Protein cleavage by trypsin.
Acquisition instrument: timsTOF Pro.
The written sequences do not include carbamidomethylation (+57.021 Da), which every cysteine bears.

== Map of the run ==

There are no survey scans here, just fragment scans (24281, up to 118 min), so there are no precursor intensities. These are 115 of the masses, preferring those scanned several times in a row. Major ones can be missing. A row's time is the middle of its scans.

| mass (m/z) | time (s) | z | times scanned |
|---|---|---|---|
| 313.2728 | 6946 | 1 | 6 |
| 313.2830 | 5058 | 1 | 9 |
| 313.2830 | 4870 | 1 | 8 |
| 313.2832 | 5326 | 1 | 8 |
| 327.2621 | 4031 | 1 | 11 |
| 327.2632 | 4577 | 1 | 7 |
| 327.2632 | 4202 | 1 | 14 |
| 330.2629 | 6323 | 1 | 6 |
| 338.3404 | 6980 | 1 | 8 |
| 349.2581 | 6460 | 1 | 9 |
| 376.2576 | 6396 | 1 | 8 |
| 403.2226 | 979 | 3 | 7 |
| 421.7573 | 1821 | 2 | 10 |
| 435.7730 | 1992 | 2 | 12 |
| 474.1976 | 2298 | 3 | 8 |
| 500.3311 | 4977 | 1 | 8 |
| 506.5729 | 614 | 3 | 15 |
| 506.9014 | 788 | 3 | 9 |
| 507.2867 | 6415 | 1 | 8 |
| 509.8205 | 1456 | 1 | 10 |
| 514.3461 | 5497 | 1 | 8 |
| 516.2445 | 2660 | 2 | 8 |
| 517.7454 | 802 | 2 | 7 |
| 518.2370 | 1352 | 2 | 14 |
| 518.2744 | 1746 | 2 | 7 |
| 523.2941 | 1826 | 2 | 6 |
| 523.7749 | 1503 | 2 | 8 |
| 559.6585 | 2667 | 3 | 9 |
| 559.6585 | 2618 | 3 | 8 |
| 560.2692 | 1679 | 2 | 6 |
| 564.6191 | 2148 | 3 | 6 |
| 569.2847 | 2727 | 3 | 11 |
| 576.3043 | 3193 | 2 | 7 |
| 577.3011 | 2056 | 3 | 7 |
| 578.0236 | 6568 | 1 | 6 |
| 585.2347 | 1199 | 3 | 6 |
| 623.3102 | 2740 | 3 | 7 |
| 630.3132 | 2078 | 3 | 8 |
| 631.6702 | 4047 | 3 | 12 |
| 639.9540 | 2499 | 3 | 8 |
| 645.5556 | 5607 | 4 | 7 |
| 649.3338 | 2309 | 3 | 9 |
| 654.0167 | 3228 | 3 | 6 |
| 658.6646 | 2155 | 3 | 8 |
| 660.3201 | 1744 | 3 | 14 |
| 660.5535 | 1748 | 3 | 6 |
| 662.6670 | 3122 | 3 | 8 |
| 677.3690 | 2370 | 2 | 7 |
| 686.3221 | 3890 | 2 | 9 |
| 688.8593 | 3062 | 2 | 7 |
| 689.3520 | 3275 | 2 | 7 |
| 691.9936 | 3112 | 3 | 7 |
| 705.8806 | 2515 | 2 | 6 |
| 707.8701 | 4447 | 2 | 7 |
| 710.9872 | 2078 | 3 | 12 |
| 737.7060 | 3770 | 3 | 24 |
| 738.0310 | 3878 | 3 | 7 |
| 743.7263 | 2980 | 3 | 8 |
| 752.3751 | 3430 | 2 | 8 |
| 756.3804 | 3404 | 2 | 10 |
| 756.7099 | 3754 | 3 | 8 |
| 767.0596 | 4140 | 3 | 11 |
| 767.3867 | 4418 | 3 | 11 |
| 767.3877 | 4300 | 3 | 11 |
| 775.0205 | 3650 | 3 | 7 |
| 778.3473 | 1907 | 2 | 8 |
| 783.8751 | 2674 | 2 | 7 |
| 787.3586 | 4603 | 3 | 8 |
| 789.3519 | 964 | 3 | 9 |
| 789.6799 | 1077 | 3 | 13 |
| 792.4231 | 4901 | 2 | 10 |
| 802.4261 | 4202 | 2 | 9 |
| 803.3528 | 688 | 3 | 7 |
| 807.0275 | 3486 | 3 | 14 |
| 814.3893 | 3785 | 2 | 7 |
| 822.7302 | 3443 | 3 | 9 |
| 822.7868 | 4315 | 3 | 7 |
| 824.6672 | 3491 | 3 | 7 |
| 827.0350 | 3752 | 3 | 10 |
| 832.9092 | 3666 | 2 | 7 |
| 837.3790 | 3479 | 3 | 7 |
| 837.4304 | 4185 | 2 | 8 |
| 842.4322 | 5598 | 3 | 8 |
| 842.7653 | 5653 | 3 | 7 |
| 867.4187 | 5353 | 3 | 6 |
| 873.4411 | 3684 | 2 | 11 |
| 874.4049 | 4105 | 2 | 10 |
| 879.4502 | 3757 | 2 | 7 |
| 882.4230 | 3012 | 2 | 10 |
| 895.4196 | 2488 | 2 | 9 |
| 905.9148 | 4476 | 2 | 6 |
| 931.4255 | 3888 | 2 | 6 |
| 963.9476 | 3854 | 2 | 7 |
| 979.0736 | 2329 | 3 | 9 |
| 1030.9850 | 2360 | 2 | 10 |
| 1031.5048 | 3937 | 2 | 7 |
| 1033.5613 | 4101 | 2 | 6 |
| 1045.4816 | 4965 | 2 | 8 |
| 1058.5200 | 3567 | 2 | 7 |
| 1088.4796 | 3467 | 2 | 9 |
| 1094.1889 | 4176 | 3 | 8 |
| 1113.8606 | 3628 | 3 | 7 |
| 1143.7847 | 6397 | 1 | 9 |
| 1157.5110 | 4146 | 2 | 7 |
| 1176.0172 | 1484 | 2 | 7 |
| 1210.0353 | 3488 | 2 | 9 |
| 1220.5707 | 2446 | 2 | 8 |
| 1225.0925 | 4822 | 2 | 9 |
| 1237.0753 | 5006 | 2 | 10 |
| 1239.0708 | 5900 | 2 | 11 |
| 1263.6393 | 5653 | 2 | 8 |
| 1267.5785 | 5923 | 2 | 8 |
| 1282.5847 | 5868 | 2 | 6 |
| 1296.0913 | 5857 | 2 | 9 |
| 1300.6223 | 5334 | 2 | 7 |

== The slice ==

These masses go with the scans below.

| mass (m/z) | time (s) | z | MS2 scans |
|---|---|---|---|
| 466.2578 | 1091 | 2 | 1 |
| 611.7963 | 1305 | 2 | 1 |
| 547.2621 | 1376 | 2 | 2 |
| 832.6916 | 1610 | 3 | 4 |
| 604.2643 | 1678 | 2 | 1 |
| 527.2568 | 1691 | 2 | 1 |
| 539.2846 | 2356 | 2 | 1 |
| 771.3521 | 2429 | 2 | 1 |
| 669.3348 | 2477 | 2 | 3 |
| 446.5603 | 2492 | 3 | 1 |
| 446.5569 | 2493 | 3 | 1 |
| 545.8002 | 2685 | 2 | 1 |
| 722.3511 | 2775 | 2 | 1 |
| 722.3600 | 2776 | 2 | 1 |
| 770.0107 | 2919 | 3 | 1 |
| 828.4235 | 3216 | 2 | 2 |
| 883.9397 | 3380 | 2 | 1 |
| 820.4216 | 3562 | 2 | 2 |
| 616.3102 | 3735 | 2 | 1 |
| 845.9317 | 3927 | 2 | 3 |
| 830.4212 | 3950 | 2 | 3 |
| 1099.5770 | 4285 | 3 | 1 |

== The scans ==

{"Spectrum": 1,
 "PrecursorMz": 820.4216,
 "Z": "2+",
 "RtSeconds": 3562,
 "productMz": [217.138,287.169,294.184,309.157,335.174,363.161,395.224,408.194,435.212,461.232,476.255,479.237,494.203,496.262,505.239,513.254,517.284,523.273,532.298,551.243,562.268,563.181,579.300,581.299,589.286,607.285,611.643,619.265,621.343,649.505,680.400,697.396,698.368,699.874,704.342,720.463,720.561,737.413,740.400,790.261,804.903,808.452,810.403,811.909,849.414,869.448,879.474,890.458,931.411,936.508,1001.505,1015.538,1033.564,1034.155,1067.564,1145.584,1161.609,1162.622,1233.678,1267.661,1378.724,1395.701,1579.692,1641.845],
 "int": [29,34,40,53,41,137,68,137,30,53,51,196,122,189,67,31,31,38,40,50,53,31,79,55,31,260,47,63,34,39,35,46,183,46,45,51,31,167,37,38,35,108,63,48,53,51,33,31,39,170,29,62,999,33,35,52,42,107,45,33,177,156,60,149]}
Putative IDs:
1) MIYAQPGAAGSVVTFK, high, 99%
Peak annotations: 294.184 [y2]; 395.224 [y3]; 680.400 [y6]; 737.413 [y7]; 808.452 [y8]; 879.474 [y9]; 936.508 [y10]; 1033.564 [y11]; 517.284 [y11^2]; 1161.609 [y12]; 1395.701 [y14]; 698.368 [y14^2]; 408.194 [b3]; 479.237 [b4]; 607.285 [b5]; 704.342 [b6]; 1015.538 [y11-H2O]; 1378.724 [y14-NH3]; 589.286 [b5-H2O]; 217.138 [a2]; 811.909 [p-NH3^2]

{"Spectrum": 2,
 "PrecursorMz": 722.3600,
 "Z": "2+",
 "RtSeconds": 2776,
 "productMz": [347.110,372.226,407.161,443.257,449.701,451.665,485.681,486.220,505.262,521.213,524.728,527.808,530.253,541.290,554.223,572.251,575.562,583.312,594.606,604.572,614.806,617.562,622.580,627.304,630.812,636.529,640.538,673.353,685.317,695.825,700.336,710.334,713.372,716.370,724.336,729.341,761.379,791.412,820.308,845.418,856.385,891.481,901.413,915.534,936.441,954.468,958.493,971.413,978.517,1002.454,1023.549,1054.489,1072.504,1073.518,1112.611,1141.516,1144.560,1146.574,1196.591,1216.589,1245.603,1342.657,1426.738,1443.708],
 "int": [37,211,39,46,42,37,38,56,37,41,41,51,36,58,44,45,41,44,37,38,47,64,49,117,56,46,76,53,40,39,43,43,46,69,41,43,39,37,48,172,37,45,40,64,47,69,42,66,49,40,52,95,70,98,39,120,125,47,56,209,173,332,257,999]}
Putative IDs:
1) TPTADLECLAPQK, high, 99%
Peak annotations: 372.226 [y3]; 443.257 [y4]; 716.370 [y6]; 845.418 [y7]; 958.493 [y8]; 1073.518 [y9]; 1144.560 [y10]; 1245.603 [y11]; 1342.657 [y12]; 486.220 [b5]; 1072.504 [b10]; 710.334 [b7-H2O]; 1054.489 [b10-H2O]; 1443.708 [p]

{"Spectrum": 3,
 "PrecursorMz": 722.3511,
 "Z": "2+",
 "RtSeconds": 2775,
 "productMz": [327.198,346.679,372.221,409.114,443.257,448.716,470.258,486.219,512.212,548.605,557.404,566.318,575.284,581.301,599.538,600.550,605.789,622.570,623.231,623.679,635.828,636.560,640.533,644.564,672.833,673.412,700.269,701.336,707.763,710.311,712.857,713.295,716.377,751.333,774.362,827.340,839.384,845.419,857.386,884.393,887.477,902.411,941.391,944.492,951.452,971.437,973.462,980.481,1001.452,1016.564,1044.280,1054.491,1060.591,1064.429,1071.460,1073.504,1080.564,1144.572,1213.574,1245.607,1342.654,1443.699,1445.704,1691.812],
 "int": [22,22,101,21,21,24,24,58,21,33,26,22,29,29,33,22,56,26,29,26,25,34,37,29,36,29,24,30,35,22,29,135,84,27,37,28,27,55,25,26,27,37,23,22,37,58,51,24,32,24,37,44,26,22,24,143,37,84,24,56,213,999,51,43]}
Same precursor as scan 2 and at about the same time. Recurring here: scan 2's y3, y4, y6, y7, y9, y10, y11 and y12.
Putative IDs:
1) TPTADLECLAPQK, high, 99%
Peak annotations: 372.221 [y3]; 443.257 [y4]; 716.377 [y6]; 845.419 [y7]; 1073.504 [y9]; 1144.572 [y10]; 1245.607 [y11]; 1342.654 [y12]; 486.219 [b5]; 1001.452 [b9]; 581.301 [b6-H2O]; 1054.491 [b10-H2O]; 973.462 [a9]; 1443.699 [p]

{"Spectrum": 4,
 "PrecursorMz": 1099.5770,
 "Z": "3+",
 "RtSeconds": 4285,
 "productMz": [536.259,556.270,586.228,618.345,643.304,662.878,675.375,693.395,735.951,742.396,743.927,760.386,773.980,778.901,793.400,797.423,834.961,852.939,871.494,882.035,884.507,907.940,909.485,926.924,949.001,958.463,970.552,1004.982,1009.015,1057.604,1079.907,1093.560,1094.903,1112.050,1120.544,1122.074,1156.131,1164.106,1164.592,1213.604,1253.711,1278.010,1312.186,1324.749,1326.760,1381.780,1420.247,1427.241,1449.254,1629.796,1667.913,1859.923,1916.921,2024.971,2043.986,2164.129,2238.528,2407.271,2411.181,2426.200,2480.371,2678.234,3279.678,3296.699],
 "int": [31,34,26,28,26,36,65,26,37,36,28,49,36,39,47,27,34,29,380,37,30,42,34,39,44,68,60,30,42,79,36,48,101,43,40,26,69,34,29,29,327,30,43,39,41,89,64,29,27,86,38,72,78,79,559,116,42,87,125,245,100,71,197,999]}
Putative IDs:
1) AIAM(ox)GQTEGLSRGLEVANTGAPVSVPVGTATLGR, fairly high, 90%
Peak annotations: 618.345 [y6]; 675.375 [y7]; 871.494 [y9]; 970.552 [y10]; 1057.604 [y11]; 1253.711 [y13]; 1324.749 [y14]; 662.878 [y14^2]; 1381.780 [y15]; 1667.913 [y18]; 1629.796 [b16]; 907.940 [b18^2]; 958.463 [b19^2]; 2043.986 [b21]; 1120.544 [b23^2]; 1164.106 [b24^2]; 2426.200 [b25]; 1213.604 [b25^2]; 1112.050 [b23-NH3^2]; 1093.560 [p-H2O^3]; 3296.699 [p]

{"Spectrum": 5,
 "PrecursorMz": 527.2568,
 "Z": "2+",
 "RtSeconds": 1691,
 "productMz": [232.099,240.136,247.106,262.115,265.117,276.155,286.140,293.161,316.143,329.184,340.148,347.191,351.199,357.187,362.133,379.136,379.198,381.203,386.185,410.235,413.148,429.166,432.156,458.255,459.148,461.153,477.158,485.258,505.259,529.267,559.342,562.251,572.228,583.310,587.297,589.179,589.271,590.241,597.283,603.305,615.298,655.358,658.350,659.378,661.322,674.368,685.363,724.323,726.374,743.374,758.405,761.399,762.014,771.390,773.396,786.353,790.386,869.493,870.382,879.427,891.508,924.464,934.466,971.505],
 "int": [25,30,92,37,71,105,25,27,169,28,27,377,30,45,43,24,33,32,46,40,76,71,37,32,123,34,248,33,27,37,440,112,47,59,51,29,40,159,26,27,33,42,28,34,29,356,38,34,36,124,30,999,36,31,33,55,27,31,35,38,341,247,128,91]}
Putative IDs:
1) EYSDLVAEK, high, 99%
Peak annotations: 276.155 [y2]; 347.191 [y3]; 559.342 [y5]; 674.368 [y6]; 761.399 [y7]; 381.203 [y7^2]; 924.464 [y8]; 329.184 [y3-H2O]; 362.133 [b3-H2O]; 477.158 [b4-H2O]; 590.241 [b5-H2O]; 265.117 [a2]

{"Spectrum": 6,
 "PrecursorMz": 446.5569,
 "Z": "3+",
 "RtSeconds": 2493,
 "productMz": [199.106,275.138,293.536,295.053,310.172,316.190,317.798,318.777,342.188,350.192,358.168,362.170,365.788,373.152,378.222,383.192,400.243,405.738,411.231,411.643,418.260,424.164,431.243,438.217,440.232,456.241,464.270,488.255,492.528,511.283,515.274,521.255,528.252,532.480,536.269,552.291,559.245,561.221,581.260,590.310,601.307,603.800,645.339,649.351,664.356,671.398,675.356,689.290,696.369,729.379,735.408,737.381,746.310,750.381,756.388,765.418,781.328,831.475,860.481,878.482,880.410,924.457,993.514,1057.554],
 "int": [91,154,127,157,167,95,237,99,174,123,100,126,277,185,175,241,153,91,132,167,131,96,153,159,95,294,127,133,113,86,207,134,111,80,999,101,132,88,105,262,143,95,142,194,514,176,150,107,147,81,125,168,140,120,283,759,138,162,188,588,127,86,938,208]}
Putative IDs:
1) SWADLTKPEYK, high, 99%
Peak annotations: 310.172 [y2]; 536.269 [y4]; 664.356 [y5]; 765.418 [y6]; 878.482 [y7]; 993.514 [y8]; 860.481 [y7-H2O]; 431.243 [y7-NH3^2]; 488.255 [y8-H2O^2]; 456.241 [int TKPE]

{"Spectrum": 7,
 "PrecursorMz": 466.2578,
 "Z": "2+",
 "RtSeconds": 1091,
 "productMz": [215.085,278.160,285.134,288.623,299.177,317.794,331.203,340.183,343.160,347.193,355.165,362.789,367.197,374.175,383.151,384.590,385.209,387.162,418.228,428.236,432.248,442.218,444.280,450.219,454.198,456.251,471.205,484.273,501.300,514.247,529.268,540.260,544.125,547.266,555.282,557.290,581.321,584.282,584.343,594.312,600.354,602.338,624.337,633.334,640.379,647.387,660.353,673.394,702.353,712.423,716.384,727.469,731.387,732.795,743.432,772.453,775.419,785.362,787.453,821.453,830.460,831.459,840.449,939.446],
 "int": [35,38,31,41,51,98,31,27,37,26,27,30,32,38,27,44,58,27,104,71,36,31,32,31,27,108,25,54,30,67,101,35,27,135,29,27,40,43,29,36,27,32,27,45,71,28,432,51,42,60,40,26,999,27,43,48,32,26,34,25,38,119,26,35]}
Putative IDs:
1) TVALEAAEK, high, 99%
Peak annotations: 347.193 [y3]; 418.228 [y4]; 547.266 [y5]; 660.353 [y6]; 731.387 [y7]; 830.460 [y8]; 529.268 [y5-H2O]; 385.209 [int ALEA]

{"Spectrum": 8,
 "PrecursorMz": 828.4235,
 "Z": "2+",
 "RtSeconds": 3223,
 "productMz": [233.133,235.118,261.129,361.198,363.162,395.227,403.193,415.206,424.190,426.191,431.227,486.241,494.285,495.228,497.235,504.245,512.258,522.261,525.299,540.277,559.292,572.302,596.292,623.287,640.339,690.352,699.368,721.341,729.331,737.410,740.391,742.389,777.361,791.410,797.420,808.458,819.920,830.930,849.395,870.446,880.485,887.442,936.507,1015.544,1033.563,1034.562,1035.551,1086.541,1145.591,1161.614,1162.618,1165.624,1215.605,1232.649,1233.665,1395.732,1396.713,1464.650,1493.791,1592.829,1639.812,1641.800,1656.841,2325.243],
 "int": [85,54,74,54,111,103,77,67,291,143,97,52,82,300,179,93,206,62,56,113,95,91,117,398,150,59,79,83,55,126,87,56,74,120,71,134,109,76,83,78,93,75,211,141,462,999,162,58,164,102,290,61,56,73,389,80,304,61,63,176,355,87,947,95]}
Relative to scan 1, this peptide measures about 16.00 Da heavier. The peaks in common include that scan's y3, y7, y8, y10, y11 and y12. Moved by the same mass: that scan's b3 to 424.190, b4 to 495.228, b5 to 623.287.
Putative IDs:
1) M(ox)IYAQPGAAGSVVTFK, high, 99%
Peak annotations: 395.227 [y3]; 737.410 [y7]; 808.458 [y8]; 936.507 [y10]; 1033.563 [y11]; 1161.614 [y12]; 1232.649 [y13]; 1395.732 [y14]; 261.129 [b2]; 424.190 [b3]; 495.228 [b4]; 623.287 [b5]; 777.361 [b7]; 1015.544 [y11-H2O]; 572.302 [y12-H2O^2]; 431.227 [b4-CH4SO]; 233.133 [a2]; 819.920 [p-NH3^2]

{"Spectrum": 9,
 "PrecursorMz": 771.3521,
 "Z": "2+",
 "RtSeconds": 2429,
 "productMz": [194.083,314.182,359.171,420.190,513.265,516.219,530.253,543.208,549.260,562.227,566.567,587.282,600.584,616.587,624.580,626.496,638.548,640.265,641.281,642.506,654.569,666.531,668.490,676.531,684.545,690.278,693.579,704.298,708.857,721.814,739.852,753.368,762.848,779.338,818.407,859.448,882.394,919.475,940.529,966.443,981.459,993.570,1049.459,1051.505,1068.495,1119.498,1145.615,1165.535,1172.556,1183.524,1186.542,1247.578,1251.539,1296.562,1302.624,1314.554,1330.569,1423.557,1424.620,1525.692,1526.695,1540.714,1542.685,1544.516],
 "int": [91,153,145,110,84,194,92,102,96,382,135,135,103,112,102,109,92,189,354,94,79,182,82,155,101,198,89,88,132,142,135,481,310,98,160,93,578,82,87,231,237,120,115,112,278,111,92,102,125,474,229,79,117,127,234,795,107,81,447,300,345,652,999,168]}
Putative IDs: unknown

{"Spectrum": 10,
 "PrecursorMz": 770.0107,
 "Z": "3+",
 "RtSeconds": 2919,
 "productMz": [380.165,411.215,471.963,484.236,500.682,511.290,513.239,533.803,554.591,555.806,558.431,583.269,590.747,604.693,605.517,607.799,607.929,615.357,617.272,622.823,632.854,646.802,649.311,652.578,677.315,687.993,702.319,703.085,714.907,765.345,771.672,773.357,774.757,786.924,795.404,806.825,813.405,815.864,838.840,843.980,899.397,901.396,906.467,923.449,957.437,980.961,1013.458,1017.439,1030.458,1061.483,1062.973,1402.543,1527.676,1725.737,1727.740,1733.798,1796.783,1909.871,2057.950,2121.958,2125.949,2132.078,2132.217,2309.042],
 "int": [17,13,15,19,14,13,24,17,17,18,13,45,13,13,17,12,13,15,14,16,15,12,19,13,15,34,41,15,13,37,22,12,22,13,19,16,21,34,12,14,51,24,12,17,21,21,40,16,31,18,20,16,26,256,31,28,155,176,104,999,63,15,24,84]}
Putative IDs:
1) GEPDIAPEM(ox)WSNSM(ox)REALDK, low, 60%
Peak annotations: 1725.737 [y14]; 1796.783 [y15]; 1909.871 [y16]; 2121.958 [y18]; 1061.483 [y18^2]; 583.269 [b6]; 2057.950 [y18-CH4SO]

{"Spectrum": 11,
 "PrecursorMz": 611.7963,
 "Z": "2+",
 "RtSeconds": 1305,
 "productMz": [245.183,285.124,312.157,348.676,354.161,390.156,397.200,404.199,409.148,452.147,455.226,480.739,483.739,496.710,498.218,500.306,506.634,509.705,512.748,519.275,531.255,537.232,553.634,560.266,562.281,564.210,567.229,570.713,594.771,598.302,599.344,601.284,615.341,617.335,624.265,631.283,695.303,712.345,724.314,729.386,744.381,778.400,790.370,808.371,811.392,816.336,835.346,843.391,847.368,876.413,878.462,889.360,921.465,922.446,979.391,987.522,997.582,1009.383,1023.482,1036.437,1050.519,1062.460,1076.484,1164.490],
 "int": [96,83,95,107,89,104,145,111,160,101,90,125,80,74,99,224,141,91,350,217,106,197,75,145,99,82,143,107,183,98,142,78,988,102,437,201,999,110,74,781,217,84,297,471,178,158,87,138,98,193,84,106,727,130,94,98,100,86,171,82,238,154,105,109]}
Putative IDs:
1) ATELLASENM(ox)K, high, 99%
Peak annotations: 537.232 [y4]; 624.265 [y5]; 695.303 [y6]; 808.371 [y7]; 921.465 [y8]; 1050.519 [y9]; 599.344 [b6]; 1076.484 [b10]; 560.266 [y5-CH4SO]; 790.370 [y7-H2O]

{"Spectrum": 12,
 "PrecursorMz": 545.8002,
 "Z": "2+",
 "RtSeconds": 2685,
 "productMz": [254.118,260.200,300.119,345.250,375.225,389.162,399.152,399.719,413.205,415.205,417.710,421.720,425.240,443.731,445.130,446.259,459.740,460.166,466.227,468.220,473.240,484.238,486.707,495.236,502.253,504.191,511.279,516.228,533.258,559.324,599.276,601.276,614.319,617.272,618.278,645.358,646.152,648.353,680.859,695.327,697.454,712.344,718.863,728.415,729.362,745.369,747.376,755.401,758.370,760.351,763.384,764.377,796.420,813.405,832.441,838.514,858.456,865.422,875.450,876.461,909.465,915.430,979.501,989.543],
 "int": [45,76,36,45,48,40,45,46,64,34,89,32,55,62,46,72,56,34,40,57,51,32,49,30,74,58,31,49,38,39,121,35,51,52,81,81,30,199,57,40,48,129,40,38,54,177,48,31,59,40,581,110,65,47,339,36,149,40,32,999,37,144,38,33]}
Putative IDs:
1) TLLDTTADIK, high, 99%
Peak annotations: 260.200 [y2]; 375.225 [y3]; 446.259 [y4]; 648.353 [y6]; 763.384 [y7]; 876.461 [y8]; 989.543 [y9]; 645.358 [b6]; 745.369 [y7-H2O]; 858.456 [y8-H2O]; 425.240 [b4-H2O]; 813.405 [b8-H2O]

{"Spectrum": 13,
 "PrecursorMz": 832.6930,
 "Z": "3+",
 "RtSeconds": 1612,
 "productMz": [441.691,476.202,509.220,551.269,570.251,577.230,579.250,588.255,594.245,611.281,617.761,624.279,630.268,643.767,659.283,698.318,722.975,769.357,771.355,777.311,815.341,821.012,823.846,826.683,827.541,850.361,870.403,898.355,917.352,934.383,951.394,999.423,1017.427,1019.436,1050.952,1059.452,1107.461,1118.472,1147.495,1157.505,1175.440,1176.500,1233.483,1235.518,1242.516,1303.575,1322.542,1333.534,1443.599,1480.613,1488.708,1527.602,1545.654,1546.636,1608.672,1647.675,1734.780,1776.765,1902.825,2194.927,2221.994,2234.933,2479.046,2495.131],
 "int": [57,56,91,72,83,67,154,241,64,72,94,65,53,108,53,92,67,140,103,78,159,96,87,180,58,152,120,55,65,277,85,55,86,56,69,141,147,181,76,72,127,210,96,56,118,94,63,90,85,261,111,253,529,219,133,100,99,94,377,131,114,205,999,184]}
Putative IDs:
1) TYNTNQQTPDSAGTM(ox)TAMM(diox)TGVK, very low, 20%
2) TYNTNQQTPDSAGTM(ox)TAM(diox)MTGVK, very low, 20%
The doubt is over which residue is modified.
Peak annotations, taking the likeliest candidate: 698.318 [y6]; 769.357 [y7]; 870.403 [y8]; 1017.427 [y9]; 509.220 [y9^2]; 1118.472 [y10]; 588.255 [y11^2]; 1545.654 [y15]; 823.846 [y16^2]; 1902.825 [y18]; 1059.452 [y20^2]; 594.245 [b5]; 850.361 [b7]; 951.394 [b8]; 999.423 [y9-H2O]; 1157.505 [y11-H2O]; 579.250 [y11-H2O^2]; 815.341 [y16-NH3^2]; 1050.952 [y20-NH3^2]; 1107.461 [y21-H2O^2]; 577.230 [b5-NH3]; 934.383 [b8-NH3]; 1233.483 [b11-NH3]; 1303.575 [b12-H2O]; 1608.672 [b15-H2O]; 826.683 [p-H2O^3]

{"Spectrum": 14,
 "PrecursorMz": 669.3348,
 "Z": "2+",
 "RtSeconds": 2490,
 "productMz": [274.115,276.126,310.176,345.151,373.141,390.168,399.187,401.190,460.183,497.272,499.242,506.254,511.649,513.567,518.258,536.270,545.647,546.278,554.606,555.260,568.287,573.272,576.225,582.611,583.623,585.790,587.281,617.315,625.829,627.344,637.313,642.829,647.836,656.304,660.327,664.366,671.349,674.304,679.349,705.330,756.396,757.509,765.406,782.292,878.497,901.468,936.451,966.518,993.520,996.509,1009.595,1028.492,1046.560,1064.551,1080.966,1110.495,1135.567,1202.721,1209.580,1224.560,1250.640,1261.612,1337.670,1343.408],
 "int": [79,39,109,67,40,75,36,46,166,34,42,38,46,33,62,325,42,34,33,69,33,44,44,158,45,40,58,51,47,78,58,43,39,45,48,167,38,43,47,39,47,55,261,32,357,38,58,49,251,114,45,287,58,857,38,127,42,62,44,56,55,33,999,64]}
The same neutral mass as scan 6, at another charge and at about the same time. Recurring here: that scan's y2, y4, y5, y6, y7 and y8.
Putative IDs:
1) SWADLTKPEYK, high, 99%
Peak annotations: 310.176 [y2]; 536.270 [y4]; 664.366 [y5]; 765.406 [y6]; 878.497 [y7]; 993.520 [y8]; 497.272 [y8^2]; 1064.551 [y9]; 1250.640 [y10]; 625.829 [y10^2]; 274.115 [b2]; 345.151 [b3]; 460.183 [b4]; 573.272 [b5]; 674.304 [b6]; 1028.492 [b9]; 518.258 [y4-H2O]; 1046.560 [y9-H2O]; 617.315 [y10-NH3^2]; 555.260 [b5-H2O]; 656.304 [b6-H2O]; 587.281 [b10-H2O^2]; 660.327 [p-H2O^2]; 1337.670 [p]; 390.168 [int PEY]

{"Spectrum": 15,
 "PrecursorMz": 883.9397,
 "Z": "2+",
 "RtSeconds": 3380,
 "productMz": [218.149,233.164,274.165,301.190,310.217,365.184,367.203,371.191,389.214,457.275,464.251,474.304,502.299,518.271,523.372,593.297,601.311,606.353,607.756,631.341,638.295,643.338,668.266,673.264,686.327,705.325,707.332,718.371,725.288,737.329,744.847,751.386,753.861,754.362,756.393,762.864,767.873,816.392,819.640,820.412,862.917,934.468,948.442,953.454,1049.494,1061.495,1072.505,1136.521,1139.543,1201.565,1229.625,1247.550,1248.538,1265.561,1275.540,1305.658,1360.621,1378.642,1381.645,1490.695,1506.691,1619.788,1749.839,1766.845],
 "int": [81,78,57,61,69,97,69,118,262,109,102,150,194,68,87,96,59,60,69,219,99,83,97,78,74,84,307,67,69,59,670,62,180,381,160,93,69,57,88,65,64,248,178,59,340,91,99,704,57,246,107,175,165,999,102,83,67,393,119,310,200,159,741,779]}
Putative IDs:
1) FIQIESDNLNEVM(ox)AK, high, 99%
Peak annotations: 218.149 [y2]; 365.184 [y3]; 464.251 [y4]; 593.297 [y5]; 707.332 [y6]; 820.412 [y7]; 934.468 [y8]; 1049.494 [y9]; 1136.521 [y10]; 1265.561 [y11]; 1378.642 [y12]; 1506.691 [y13]; 753.861 [y13^2]; 1619.788 [y14]; 389.214 [b3]; 502.299 [b4]; 631.341 [b5]; 718.371 [b6]; 643.338 [y6-CH4SO]; 1201.565 [y11-CH4SO]; 1247.550 [y11-H2O]; 1248.538 [y11-NH3]; 1360.621 [y12-H2O]; 744.847 [y13-H2O^2]; 233.164 [a2]; 474.304 [a4]; 1766.845 [p]; 371.191 [int QIE]

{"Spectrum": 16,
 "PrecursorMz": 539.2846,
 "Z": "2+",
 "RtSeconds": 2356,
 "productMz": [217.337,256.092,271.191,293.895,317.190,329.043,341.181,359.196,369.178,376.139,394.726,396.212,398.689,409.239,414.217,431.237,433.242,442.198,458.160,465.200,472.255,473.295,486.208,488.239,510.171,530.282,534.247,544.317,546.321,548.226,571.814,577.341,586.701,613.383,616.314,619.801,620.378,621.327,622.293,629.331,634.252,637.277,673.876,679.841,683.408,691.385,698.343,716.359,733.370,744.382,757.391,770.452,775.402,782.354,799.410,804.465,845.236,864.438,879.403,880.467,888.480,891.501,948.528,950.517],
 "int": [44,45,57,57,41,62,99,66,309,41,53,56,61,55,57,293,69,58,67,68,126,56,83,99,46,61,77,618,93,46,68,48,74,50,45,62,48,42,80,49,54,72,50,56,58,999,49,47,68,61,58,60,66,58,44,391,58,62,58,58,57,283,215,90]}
Putative IDs:
1) EGSIFINAAR, high, 99%
Peak annotations: 317.190 [y3]; 431.237 [y4]; 544.317 [y5]; 691.385 [y6]; 804.465 [y7]; 891.501 [y8]; 948.528 [y9]; 534.247 [b5]; 414.217 [y4-NH3]; 256.092 [b3-H2O]; 369.178 [b4-H2O]; 629.331 [b6-H2O]; 530.282 [p-H2O^2]

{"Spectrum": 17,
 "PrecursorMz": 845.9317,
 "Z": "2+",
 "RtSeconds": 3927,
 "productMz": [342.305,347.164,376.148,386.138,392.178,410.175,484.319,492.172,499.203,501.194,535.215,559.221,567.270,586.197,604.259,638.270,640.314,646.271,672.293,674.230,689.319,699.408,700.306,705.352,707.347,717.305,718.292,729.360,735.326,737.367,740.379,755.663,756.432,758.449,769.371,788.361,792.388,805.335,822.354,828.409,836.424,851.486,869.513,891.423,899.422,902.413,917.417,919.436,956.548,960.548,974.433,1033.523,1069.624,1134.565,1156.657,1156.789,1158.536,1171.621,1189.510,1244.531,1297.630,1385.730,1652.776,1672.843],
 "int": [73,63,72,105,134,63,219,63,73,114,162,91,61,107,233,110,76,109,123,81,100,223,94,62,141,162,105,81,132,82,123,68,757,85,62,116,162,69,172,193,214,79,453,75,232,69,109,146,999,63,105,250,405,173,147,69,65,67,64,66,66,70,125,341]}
Putative IDs:
1) AFSDNSLSIGNTPLVR, high, 99%
Peak annotations: 484.319 [y4]; 699.408 [y6]; 756.432 [y7]; 869.513 [y8]; 956.548 [y9]; 1069.624 [y10]; 1156.657 [y11]; 1385.730 [y13]; 535.215 [b5]; 735.326 [b7]; 822.354 [b8]; 717.305 [b7-H2O]; 718.292 [b7-NH3]; 805.335 [b8-NH3]; 917.417 [b9-H2O]

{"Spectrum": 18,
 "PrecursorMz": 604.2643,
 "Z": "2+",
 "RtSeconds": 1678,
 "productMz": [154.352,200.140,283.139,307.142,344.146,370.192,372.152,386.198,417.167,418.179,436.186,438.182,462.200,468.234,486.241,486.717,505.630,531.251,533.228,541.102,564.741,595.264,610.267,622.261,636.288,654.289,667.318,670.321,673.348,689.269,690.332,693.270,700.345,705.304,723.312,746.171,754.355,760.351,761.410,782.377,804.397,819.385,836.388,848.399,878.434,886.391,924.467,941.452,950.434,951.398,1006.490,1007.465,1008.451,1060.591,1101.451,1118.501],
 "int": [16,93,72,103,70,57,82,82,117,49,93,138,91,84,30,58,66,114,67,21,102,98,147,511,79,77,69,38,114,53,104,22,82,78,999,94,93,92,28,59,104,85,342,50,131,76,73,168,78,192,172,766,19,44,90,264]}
Putative IDs:
1) AEGNITWECK, fairly high, 90%
Peak annotations: 307.142 [y2]; 436.186 [y3]; 622.261 [y4]; 723.312 [y5]; 836.388 [y6]; 950.434 [y7]; 1007.465 [y8]; 372.152 [b4]; 418.179 [y3-H2O]; 705.304 [y5-H2O]; 819.385 [y6-NH3]; 1118.501 [y9-H2O]; 754.355 [b7-H2O]; 595.264 [p-H2O^2]

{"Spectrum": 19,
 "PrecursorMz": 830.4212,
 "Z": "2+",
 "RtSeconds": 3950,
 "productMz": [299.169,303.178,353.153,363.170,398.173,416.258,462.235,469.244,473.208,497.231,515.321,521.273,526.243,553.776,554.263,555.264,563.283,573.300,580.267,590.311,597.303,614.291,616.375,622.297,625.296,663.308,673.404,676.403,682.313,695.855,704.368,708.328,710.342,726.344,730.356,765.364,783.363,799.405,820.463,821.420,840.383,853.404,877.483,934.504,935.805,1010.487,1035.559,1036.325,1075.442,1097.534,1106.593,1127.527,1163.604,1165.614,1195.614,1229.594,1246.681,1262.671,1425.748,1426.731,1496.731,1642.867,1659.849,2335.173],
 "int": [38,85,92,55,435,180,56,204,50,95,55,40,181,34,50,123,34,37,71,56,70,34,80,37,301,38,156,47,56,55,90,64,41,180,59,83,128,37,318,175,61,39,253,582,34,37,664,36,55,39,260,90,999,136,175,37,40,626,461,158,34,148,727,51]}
Putative IDs:
1) YAYVGATGGFGTVLAGR, medium, 75%
Peak annotations: 303.178 [y3]; 416.258 [y4]; 515.321 [y5]; 616.375 [y6]; 673.404 [y7]; 820.463 [y8]; 877.483 [y9]; 934.504 [y10]; 1035.559 [y11]; 1106.593 [y12]; 1163.604 [y13]; 1262.671 [y14]; 1425.748 [y15]; 398.173 [b3]; 497.231 [b4]; 554.263 [b5]; 625.296 [b6]; 726.344 [b7]; 783.363 [b8]; 840.383 [b9]; 573.300 [y13-H2O^2]; 704.368 [y15-H2O^2]; 708.328 [b7-H2O]; 765.364 [b8-H2O]; 1127.527 [b12-H2O]; 469.244 [a4]; 597.303 [a6]; 821.420 [p-H2O^2]; 1659.849 [p]

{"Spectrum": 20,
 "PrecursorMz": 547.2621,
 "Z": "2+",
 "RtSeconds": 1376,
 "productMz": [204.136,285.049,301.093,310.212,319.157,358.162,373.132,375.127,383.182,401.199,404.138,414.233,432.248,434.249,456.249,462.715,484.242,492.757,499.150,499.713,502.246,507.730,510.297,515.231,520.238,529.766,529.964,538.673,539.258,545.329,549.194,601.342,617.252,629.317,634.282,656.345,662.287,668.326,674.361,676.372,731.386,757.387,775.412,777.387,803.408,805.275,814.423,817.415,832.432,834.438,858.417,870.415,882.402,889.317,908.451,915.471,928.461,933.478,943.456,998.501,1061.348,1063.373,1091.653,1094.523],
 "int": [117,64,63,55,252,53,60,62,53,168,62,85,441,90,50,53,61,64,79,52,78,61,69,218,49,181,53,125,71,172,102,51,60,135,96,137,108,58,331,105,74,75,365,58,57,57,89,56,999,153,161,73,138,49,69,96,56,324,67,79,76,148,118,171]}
Putative IDs:
1) CTGTEIIDGK, high, 99%
Peak annotations: 204.136 [y2]; 319.157 [y3]; 432.248 [y4]; 545.329 [y5]; 674.361 [y6]; 775.412 [y7]; 832.432 [y8]; 933.478 [y9]; 549.194 [b5]; 662.287 [b6]; 414.233 [y4-H2O]; 656.345 [y6-H2O]; 814.423 [y8-H2O]; 915.471 [y9-H2O]; 301.093 [b3-H2O]; 634.282 [a6]; 401.199 [int GTEI]

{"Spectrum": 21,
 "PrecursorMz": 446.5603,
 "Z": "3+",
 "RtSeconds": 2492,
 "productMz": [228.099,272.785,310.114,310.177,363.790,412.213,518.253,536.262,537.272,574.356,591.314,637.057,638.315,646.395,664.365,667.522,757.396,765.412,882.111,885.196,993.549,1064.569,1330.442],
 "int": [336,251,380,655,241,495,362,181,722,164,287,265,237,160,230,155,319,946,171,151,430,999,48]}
The same neutral mass as scan 14, in a different charge state and at about the same time. Recurring here: scan 14's y2, y4, y5, y6 and y9.
Putative IDs:
1) SWADLTKPEYK, high, 99%
Peak annotations: 310.177 [y2]; 536.262 [y4]; 664.365 [y5]; 765.412 [y6]; 1064.569 [y9]; 518.253 [y4-H2O]

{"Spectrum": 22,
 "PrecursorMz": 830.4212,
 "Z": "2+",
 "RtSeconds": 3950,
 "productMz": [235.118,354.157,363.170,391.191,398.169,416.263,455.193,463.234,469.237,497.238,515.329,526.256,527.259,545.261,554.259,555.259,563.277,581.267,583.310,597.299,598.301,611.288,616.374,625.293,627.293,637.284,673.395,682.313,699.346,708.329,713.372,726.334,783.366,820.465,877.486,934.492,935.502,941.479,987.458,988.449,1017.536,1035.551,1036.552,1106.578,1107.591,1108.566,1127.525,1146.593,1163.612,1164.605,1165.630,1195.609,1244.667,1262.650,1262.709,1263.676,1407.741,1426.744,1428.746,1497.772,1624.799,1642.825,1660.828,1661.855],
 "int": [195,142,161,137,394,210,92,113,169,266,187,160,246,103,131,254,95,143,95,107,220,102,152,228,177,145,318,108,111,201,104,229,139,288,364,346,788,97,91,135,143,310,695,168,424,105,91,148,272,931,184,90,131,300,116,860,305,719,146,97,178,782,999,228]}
Putative IDs:
1) YAYVGATGGFGTVLAGR, medium, 75%
Peak annotations: 416.263 [y4]; 515.329 [y5]; 616.374 [y6]; 673.395 [y7]; 820.465 [y8]; 877.486 [y9]; 934.492 [y10]; 1035.551 [y11]; 1106.578 [y12]; 1163.612 [y13]; 713.372 [y15^2]; 398.169 [b3]; 497.238 [b4]; 554.259 [b5]; 625.293 [b6]; 726.334 [b7]; 783.366 [b8]; 987.458 [b10]; 1017.536 [y11-H2O]; 1146.593 [y13-NH3]; 1244.667 [y14-H2O]; 1407.741 [y15-H2O]; 708.329 [b7-H2O]; 1127.525 [b12-H2O]; 597.299 [a6]

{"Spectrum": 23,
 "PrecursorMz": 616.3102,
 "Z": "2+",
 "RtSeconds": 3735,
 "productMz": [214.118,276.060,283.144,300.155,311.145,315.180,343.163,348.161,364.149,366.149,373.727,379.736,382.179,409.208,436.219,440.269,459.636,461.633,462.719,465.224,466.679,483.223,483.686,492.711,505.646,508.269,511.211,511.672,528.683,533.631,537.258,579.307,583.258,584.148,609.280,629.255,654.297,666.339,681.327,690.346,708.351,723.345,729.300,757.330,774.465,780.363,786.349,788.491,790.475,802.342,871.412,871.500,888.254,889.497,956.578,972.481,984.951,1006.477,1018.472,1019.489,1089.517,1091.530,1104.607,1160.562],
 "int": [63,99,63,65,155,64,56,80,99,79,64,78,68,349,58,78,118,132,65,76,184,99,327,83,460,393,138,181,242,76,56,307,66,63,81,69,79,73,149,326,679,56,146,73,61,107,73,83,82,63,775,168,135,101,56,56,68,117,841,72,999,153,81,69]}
Putative IDs:
1) AAAFYEAVFDK, fairly high, 90%
Peak annotations: 409.208 [y3]; 508.269 [y4]; 579.307 [y5]; 708.351 [y6]; 871.412 [y7]; 436.219 [y7^2]; 1018.472 [y8]; 1089.517 [y9]; 1160.562 [y10]; 214.118 [b3]; 690.346 [y6-H2O]; 300.155 [int EAV]; 364.149 [int YEA]; 511.211 [int AFYE]

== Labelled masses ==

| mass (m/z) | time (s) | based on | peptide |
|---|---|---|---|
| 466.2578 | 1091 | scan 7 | TVALEAAEK |
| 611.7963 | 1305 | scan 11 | ATELLASENM(ox)K |
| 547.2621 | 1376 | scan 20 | CTGTEIIDGK |
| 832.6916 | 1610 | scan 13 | TYNTNQQTPDSAGTM(ox)TAMM(diox)TGVK (only a guess) |
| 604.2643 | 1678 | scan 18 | AEGNITWECK |
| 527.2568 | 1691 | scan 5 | EYSDLVAEK |
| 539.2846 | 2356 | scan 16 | EGSIFINAAR |
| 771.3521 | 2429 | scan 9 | unlabelled |
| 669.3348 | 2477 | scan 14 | SWADLTKPEYK |
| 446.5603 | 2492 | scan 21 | SWADLTKPEYK |
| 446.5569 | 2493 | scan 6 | SWADLTKPEYK |
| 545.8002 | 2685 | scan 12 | TLLDTTADIK |
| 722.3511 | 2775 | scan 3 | TPTADLECLAPQK |
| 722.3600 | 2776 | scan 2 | TPTADLECLAPQK |
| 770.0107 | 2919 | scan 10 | GEPDIAPEM(ox)WSNSM(ox)REALDK (uncertain) |
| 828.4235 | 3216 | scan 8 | M(ox)IYAQPGAAGSVVTFK |
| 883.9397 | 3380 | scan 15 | FIQIESDNLNEVM(ox)AK |
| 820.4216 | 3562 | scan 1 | MIYAQPGAAGSVVTFK |
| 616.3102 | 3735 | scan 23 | AAAFYEAVFDK |
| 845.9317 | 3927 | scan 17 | AFSDNSLSIGNTPLVR |
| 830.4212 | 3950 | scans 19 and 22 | YAYVGATGGFGTVLAGR (uncertain) |
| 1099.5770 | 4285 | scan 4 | AIAM(ox)GQTEGLSRGLEVANTGAPVSVPVGTATLGR |